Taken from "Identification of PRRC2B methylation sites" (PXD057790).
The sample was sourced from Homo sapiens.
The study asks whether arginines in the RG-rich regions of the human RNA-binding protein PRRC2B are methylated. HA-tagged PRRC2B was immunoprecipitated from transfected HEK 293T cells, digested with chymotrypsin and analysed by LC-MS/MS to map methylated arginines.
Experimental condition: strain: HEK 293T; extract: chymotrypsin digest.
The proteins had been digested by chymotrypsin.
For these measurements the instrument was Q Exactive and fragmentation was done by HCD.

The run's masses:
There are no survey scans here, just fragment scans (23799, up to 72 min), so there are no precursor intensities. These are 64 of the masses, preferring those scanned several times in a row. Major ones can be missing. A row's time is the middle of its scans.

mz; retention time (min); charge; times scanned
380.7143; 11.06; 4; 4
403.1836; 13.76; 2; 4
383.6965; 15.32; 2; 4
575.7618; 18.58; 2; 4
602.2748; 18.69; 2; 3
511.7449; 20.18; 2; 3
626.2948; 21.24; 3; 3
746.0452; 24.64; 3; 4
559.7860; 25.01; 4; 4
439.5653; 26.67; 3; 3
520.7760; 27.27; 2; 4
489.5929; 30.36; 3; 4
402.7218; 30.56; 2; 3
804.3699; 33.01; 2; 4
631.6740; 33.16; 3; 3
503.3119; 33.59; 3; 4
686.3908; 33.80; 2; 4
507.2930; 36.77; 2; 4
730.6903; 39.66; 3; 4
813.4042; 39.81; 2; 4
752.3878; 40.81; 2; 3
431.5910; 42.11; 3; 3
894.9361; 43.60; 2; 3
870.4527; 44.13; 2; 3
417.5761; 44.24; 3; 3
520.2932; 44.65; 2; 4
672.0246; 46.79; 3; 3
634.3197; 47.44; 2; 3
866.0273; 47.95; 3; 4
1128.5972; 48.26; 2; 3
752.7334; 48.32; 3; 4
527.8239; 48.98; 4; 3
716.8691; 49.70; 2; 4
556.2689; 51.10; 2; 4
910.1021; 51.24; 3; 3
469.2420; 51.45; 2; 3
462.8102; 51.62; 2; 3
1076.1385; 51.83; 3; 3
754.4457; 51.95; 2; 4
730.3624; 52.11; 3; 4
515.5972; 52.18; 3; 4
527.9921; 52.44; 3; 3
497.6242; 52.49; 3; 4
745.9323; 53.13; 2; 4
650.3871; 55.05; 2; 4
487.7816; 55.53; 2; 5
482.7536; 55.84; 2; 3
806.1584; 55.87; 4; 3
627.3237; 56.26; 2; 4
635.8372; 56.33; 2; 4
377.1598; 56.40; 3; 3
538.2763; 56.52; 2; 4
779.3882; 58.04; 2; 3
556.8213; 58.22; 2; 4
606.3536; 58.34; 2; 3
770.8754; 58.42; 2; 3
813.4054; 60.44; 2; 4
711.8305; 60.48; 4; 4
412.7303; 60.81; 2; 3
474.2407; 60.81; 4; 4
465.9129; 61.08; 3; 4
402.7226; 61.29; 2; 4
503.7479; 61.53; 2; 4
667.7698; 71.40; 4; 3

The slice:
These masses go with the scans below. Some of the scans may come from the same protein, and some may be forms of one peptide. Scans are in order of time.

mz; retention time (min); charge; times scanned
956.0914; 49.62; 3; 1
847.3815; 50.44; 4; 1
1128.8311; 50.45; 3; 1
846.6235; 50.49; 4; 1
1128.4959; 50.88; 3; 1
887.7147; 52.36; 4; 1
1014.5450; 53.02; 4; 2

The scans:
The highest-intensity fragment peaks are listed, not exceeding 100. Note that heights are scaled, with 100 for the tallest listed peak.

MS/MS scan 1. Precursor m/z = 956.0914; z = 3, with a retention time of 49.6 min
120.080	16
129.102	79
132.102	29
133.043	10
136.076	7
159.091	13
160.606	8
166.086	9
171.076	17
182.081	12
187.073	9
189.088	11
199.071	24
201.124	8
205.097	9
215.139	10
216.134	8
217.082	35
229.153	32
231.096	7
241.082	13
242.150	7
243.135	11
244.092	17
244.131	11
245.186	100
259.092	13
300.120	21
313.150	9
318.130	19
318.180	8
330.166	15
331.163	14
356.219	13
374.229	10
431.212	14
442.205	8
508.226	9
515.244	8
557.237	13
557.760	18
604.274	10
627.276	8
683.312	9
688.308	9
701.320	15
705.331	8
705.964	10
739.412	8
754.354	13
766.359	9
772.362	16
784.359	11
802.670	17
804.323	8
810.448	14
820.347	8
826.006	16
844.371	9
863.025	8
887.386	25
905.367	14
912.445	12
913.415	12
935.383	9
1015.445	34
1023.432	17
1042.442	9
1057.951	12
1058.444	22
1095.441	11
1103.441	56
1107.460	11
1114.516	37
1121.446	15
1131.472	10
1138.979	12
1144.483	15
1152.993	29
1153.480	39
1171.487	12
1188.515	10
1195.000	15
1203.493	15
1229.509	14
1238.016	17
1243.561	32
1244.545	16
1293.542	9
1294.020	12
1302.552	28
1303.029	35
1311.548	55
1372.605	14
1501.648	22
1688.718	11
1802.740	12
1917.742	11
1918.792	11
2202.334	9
Suggested sequence: DSKPSWADQVEEEGEDDKC[+57.0215]VTSELL, probability 0.99
Fragment annotation:
ion	m/z
y1	132.102
imm. C(cam)	133.043
imm. W	159.091
b3++	166.086
int. TS-H2O	171.076
int. AD	187.073
int. TS	189.088
int. SE-H2O	199.071
int. VT	201.124
int. EL-CO	215.139
int. SK	216.134
int. SE	217.082
int. EE-CO	231.096
int. EE-H2O	241.082
int. EL	243.135
int. DQ	244.092
int. DK	244.131
y2	245.186
int. EE	259.092
int. TSE-H2O	300.120
b3-H2O	313.150
int. TSE	318.130
int. SEL	330.166
b3	331.163
y3-H2O	356.219
y3	374.229
int. TSEL	431.212
int. PSWA	442.205
b9++	508.226
b5	515.244
int. PSWAD	557.237
b10++	557.760
y12++	683.312
b6	701.320
b7-H2O	754.354
b7	772.362
b15++	844.371
b8	887.386
b9	1015.445
b18++	1023.432
b19++	1103.441
b10	1114.516
b20-NH3++	1144.483
b20++	1152.993
b21-NH3++	1195.000
b21++	1203.493
b22-H2O++	1238.016
b11	1243.561
b23-H2O++	1302.552
b23-NH3++	1303.029
b23++	1311.548
b12	1372.605
b13	1501.648
b16	1802.740
b17	1917.742

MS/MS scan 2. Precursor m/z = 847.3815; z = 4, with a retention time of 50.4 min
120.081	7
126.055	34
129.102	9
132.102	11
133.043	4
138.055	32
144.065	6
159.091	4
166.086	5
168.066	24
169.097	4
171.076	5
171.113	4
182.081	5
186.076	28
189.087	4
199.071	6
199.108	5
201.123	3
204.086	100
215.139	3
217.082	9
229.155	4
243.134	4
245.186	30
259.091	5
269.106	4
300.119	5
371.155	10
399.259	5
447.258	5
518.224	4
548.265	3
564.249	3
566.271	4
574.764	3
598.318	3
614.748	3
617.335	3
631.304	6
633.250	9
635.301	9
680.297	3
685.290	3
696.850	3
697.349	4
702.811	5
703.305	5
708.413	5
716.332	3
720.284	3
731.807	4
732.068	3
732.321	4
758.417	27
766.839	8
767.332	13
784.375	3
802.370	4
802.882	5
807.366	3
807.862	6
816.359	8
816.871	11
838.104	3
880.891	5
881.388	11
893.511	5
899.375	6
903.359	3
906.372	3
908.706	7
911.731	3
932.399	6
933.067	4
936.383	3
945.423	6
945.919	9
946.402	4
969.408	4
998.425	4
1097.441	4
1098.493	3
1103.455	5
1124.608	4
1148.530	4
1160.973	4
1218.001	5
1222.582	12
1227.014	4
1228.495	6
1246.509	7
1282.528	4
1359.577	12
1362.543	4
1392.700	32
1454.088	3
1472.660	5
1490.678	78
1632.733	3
Suggested sequence: PTGDFDSKPSWADQ[+0.9840]VEEEGEDDKC[+57.0215]VTSELL selected as M+2, probability 0.50; PTGDFDSKPSWADQVEEEGEDDKC[+57.0215]VTSELL selected as M+3, probability 0.35
Fragment annotation under the best match:
ion	m/z
imm. F	120.081
y1	132.102
imm. C(cam)	133.043
imm. W	159.091
a2	171.113
b2	199.108
y2	245.186
b4	371.155
b5	518.224
b6	633.250
b13++	702.811
b7	720.284
b14++	767.332
b15-H2O++	807.862
b15++	816.871
b16++	881.388
b24+++	908.706
b9	945.423
b17++	945.919
b20++	1103.455
b21++	1160.973
b23++	1282.528
b24++	1362.543
b26-NH3++	1454.088
b15	1632.733

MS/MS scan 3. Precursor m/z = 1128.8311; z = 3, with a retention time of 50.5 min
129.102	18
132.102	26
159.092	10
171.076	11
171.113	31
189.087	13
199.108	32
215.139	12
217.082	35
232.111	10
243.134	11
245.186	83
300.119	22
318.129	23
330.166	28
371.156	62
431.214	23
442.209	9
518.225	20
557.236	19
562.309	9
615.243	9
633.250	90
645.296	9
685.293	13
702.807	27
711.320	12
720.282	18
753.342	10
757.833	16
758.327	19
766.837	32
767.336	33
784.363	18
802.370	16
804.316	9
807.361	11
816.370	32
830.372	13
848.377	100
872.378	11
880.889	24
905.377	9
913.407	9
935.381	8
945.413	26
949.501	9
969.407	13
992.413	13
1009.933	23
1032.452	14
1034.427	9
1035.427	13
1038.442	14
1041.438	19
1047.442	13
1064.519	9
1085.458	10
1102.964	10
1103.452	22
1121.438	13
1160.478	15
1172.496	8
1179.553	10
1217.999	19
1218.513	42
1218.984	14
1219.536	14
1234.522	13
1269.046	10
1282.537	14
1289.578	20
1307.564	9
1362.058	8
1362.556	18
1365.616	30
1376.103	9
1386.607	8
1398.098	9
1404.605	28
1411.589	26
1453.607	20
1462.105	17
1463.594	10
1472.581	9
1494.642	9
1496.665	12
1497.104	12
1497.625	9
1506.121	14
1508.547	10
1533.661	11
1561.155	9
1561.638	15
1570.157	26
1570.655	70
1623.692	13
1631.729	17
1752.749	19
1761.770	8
Suggested sequence: PTGDFDSKPSWADQVEEEGEDDKC[+57.0215]VTSELL selected as M+1, probability 0.99
Fragment annotation:
ion	m/z
y1	132.102
imm. W	159.092
int. TS-H2O	171.076
a2	171.113
int. TS	189.087
b2	199.108
int. EL-CO	215.139
int. SE	217.082
int. EL	243.134
y2	245.186
int. TSE-H2O	300.119
int. TSE	318.129
int. SEL	330.166
b4	371.156
int. TSEL	431.214
int. PSWA	442.209
b5	518.225
int. PSWAD	557.236
y5	562.309
b6-H2O	615.243
b6	633.250
b12++	645.296
int. PSWADQ	685.293
b13++	702.807
b7	720.282
b14-H2O++	757.833
b14-NH3++	758.327
b14++	766.837
b14++ isotope	767.336
b15-H2O++	807.361
b15++	816.370
b8-H2O	830.372
b8	848.377
b16-NH3++	872.378
b16++	880.889
y8	949.501
b18++	1009.933
b10	1032.452
b19++	1038.442
y9	1064.519
b20++	1102.964
b21++	1160.478
y10	1179.553
b22++	1217.999
b12	1289.578
b24++	1362.058
b24++ isotope	1362.556
y12	1365.616
y24++	1376.103
b13-H2O	1386.607
b13	1404.605
b25++	1411.589
b26-NH3++	1453.607
b26++	1462.105
b27-NH3++	1497.104
b28-H2O++	1561.155
b28-NH3++	1561.638
b28++	1570.157
b28++ isotope	1570.655
y14	1623.692
b15	1631.729
y15	1752.749

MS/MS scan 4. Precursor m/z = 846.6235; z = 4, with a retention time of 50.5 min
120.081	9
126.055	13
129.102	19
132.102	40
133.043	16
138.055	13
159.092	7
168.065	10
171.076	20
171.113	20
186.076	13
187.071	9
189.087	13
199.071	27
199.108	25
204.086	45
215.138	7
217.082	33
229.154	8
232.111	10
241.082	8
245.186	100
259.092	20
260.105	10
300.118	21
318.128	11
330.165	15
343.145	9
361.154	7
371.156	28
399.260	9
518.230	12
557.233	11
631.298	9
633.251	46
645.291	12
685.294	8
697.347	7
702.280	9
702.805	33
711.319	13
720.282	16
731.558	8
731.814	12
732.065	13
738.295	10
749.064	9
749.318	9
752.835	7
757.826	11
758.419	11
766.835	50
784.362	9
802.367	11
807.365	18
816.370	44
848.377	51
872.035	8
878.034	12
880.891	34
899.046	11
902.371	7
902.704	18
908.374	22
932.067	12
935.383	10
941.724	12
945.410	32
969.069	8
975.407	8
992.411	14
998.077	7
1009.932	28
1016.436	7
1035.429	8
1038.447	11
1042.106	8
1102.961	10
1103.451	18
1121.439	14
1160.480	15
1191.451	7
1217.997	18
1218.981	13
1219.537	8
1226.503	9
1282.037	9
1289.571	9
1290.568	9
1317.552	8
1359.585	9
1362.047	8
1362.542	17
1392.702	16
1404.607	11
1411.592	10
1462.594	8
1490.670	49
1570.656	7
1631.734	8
Relative to scan 1, the neutral mass is about 517.21 Da heavier. Shared peaks include that scan's y1 and y2. Shifted by that mass, divided by the ion's charge: that scan's b3 to 848.377 (b8 here), b7 to 1289.571 (b12 here), b8 to 1404.607 (b13 here), b9++ to 766.835 (b14++ here), b10 to 1631.734 (b15 here).
Suggested sequence: PTGDFDSKPSWADQVEEEGEDDKC[+57.0215]VTSELL, probability 0.99
Fragment annotation:
ion	m/z
imm. F	120.081
y1	132.102
imm. C(cam)	133.043
imm. W	159.092
int. TS-H2O	171.076
a2	171.113
int. AD	187.071
int. TS	189.087
int. SE-H2O	199.071
b2	199.108
int. SE	217.082
int. C[+57.0215]V-CO	232.111
int. EE-H2O	241.082
y2	245.186
int. EE	259.092
int. C[+57.0215]V	260.105
int. TSE-H2O	300.118
int. TSE	318.128
int. SEL	330.165
int. C[+57.0215]VT-H2O	343.145
int. C[+57.0215]VT	361.154
b4	371.156
b5	518.230
int. PSWAD	557.233
b6	633.251
b12++	645.291
int. PSWADQ	685.294
b7-H2O	702.280
b13++	702.805
b7	720.282
b14-H2O++	757.826
b14++	766.835
b15-H2O++	807.365
b15++	816.370
b8	848.377
b16++	880.891
b24+++	908.374
b17++	945.410
b18++	1009.932
b19++	1038.447
b20++	1102.961
b21++	1160.480
b22++	1217.997
b23++	1282.037
b12	1289.571
b12 isotope	1290.568
b24++	1362.047
b24++ isotope	1362.542
b13	1404.607
b25++	1411.592
b15	1631.734

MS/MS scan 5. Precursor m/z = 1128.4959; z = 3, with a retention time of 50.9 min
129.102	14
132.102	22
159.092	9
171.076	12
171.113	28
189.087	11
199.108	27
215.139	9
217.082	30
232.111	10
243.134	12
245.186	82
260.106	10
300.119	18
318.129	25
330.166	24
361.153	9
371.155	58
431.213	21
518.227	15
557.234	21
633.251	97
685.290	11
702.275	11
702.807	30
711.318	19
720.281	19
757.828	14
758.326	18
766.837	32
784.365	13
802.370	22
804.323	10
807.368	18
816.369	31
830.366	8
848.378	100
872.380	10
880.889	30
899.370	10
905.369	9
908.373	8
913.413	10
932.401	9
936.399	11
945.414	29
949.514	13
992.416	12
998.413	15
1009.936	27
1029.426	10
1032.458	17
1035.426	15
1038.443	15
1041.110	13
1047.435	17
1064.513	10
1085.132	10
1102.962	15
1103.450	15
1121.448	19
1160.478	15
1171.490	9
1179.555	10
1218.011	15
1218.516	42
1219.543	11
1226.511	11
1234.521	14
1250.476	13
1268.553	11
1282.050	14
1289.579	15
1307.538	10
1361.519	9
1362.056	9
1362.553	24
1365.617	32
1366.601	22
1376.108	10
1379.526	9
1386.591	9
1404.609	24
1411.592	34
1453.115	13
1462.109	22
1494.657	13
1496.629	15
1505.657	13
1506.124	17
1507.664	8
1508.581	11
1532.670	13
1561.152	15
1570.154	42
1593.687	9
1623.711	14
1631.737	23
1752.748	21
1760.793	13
Same neutral mass as scan 4, at another charge and at about the same time. The peaks in common include that scan's b19++, b20++, b21++, b23++, b24++, b25++, y1 and y2.
Suggested sequence: PTGDFDSKPSWADQVEEEGEDDKC[+57.0215]VTSELL, probability 0.99
Fragment annotation:
ion	m/z
y1	132.102
imm. W	159.092
int. TS-H2O	171.076
a2	171.113
int. TS	189.087
b2	199.108
int. EL-CO	215.139
int. SE	217.082
int. C[+57.0215]V-CO	232.111
int. EL	243.134
y2	245.186
int. C[+57.0215]V	260.106
int. TSE-H2O	300.119
int. TSE	318.129
int. SEL	330.166
int. C[+57.0215]VT	361.153
b4	371.155
int. TSEL	431.213
b5	518.227
int. PSWAD	557.234
b6	633.251
int. PSWADQ	685.290
b7-H2O	702.275
b13++	702.807
b7	720.281
b14-H2O++	757.828
b14-NH3++	758.326
b14++	766.837
b15-H2O++	807.368
b15++	816.369
b8-H2O	830.366
b8	848.378
b16-NH3++	872.380
b16++	880.889
b17-H2O++	936.399
y8	949.514
b18++	1009.936
b19-H2O++	1029.426
b10	1032.458
b19++	1038.443
b20++	1102.962
b21++	1160.478
y10	1179.555
y22++	1268.553
b23++	1282.050
b12	1289.579
b24++	1362.056
b24++ isotope	1362.553
y12	1365.617
y24++	1376.108
b13-H2O	1386.591
b13	1404.609
b25++	1411.592
b26-H2O++	1453.115
b26++	1462.109
y13	1494.657
b27-H2O++	1496.629
b14	1532.670
b28-H2O++	1561.152
b28++	1570.154
y14	1623.711
b15	1631.737
y15	1752.748
b16	1760.793

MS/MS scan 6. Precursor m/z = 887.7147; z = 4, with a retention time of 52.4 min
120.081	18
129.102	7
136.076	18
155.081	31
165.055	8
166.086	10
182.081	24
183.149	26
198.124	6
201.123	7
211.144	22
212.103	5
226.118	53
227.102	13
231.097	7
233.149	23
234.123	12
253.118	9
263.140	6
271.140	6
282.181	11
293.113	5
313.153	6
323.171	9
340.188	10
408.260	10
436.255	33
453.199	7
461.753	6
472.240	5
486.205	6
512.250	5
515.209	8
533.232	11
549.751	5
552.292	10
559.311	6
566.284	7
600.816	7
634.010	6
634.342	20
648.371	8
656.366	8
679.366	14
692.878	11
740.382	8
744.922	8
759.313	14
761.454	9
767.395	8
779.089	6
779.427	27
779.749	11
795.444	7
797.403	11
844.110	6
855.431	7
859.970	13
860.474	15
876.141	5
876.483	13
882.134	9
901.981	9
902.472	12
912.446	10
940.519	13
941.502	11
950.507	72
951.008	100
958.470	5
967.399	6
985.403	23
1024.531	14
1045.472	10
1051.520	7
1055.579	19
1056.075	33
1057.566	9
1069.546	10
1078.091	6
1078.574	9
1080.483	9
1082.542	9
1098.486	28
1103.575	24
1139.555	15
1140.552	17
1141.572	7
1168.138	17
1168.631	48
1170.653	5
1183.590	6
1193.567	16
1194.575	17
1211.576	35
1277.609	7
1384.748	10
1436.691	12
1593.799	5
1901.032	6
Suggested sequence: ATGDTSPEPELLPGAPLPPPKEVIN[+0.9840]GNIKTVTEY selected as M+2, probability 0.90
Fragment annotation:
ion	m/z
imm. Y	136.076
b2-H2O	155.081
y1	182.081
b3-H2O	212.103
int. PGA	226.118
int. APL	282.181
y2-H2O	293.113
int. PGAP	323.171
int. PEL	340.188
int. PGAPL	436.255
int. PEPE	453.199
b6-H2O	515.209
int. PEPEL	566.284
y17+++	634.010
y17+++ isotope	634.342
int. PPPKEV	648.371
int. PEPELL	679.366
y6	740.382
b8	759.313
y22+++	779.089
y22+++ isotope	779.427
y16++	901.981
y17-H2O++	941.502
y17++	950.507
y17++ isotope	951.008
b10-H2O	967.399
b10	985.403
y9	1024.531
y19++	1055.579
y19++ isotope	1056.075
b11-H2O	1080.483
b11	1098.486
y10	1139.555
y10 isotope	1140.552
y22++	1168.138
y22++ isotope	1168.631
a12	1183.590
b12-H2O	1193.567
b12-H2O isotope	1194.575
b12	1211.576
b15	1436.691

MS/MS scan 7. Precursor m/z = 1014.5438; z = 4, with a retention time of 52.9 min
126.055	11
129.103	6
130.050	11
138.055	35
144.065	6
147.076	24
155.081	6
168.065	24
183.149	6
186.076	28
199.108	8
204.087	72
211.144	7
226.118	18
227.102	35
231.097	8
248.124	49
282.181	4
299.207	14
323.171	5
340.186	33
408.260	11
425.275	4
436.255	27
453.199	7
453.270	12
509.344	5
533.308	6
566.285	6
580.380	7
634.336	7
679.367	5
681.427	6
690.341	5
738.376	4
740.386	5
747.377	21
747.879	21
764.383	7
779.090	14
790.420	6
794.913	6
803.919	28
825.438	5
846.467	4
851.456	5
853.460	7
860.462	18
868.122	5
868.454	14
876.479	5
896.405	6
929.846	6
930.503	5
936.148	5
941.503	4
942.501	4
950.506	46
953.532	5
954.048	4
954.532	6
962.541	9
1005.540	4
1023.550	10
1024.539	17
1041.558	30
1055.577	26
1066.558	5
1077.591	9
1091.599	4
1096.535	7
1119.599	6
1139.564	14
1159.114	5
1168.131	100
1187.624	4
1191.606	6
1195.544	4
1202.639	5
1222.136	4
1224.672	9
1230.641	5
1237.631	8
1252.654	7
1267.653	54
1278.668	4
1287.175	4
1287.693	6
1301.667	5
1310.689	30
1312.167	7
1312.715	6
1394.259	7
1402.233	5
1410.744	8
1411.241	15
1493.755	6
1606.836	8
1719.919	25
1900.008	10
Suggested sequence: KGIPLATGDTSPEPELLPGAPLPPPKEVIN[+0.9840]GNIKTVTEY selected as M+1, probability 0.85
Fragment annotation:
ion	m/z
int. PG	155.081
int. IP-CO	183.149
int. PE-CO	199.108
int. IP	211.144
int. PGA	226.118
int. PE	227.102
int. TE	231.097
b3-NH3	282.181
b3	299.207
int. PGAP	323.171
int. PEL	340.186
int. PGAPL	436.255
int. PEPE	453.199
int. PELL	453.270
b5	509.344
int. PGAPLP	533.308
int. PEPEL	566.285
b6	580.380
b13++	634.336
int. PEPELL	679.367
b7	681.427
b15-H2O++	738.376
y6	740.386
b15++	747.377
b15++ isotope	747.879
y22+++	779.090
b16-H2O++	794.913
b16++	803.919
b17-H2O++	851.456
y7	853.460
b17++	860.462
y26+++	929.846
y17-H2O++	941.503
y17++	950.506
b10	954.532
b11-H2O	1023.550
y9	1024.539
b11	1041.558
y19++	1055.577
y21++	1119.599
y10	1139.564
y22-H2O++	1159.114
y22++	1168.131
y23++	1224.672
y11	1252.654
b13	1267.653
y26++	1394.259
b15	1493.755
b16	1606.836
b17	1719.919
y17	1900.008

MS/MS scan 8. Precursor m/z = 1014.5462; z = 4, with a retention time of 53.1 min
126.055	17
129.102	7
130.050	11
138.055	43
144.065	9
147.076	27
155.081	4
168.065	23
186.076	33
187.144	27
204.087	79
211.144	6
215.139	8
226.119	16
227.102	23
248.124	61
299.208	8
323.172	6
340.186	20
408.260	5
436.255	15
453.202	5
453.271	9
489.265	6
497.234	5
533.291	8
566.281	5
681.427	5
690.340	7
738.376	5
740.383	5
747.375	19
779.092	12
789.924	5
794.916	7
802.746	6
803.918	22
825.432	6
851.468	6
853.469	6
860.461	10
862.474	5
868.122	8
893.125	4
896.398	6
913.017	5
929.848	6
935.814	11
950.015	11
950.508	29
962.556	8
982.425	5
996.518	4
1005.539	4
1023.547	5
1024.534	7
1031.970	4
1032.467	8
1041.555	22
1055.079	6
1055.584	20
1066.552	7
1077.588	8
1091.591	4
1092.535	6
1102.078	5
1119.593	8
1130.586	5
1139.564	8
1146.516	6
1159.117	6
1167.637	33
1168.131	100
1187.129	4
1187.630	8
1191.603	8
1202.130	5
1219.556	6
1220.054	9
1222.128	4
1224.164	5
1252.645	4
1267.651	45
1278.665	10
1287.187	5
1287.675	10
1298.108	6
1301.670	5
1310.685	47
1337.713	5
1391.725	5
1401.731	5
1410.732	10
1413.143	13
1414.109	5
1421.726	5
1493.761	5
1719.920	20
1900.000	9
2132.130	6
Suggested sequence: KGIPLATGDTSPEPELLPGAPLPPPKEVIN[+0.9840]GNIKTVTEY selected as M+1, probability 0.85; KGIPLATGDTSPEPELLPGAPLPPPKEVINGN[+0.9840]IKTVTEY selected as M+1, probability 0.05
Fragment annotation under the best match:
ion	m/z
int. PGA	226.119
b3	299.208
int. PGAP	323.172
int. PEL	340.186
int. PGAPL	436.255
int. PEPE	453.202
int. PELL	453.271
int. PEPEL	566.281
b7	681.427
b15-H2O++	738.376
y6	740.383
b15++	747.375
y22+++	779.092
b16-H2O++	794.916
b16++	803.918
b17-H2O++	851.468
b9	853.469
b17++	860.461
y26+++	929.848
y17++	950.508
b11-H2O	1023.547
y9	1024.534
b11	1041.555
y19++	1055.584
y21++	1119.593
y10	1139.564
y22-H2O++	1159.117
y22++	1168.131
y11	1252.645
b13	1267.651
b15	1493.761
b17	1719.920
y17	1900.000

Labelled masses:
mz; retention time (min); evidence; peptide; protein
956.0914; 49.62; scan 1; DSKPSWADQVEEEGEDDKC[+57.0215]VTSELL; EIF3G
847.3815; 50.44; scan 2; PTGDFDSKPSWADQ[+0.9840]VEEEGEDDKC[+57.0215]VTSELL selected as M+2 (uncertain); EIF3G
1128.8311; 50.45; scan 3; PTGDFDSKPSWADQVEEEGEDDKC[+57.0215]VTSELL selected as M+1; EIF3G
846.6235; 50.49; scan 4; PTGDFDSKPSWADQVEEEGEDDKC[+57.0215]VTSELL; EIF3G
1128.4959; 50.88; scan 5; PTGDFDSKPSWADQVEEEGEDDKC[+57.0215]VTSELL; EIF3G
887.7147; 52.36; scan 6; ATGDTSPEPELLPGAPLPPPKEVIN[+0.9840]GNIKTVTEY selected as M+2; EIF3G
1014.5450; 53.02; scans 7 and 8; KGIPLATGDTSPEPELLPGAPLPPPKEVIN[+0.9840]GNIKTVTEY selected as M+1; EIF3G

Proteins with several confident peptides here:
- Scans 1, 2, 3, 4, 5, 6, 7 and 8: 4 peptides of Eukaryotic translation initiation factor 3 subunit G (EIF3G, O75821). These scans cover residues 2-70 of its 320 residues.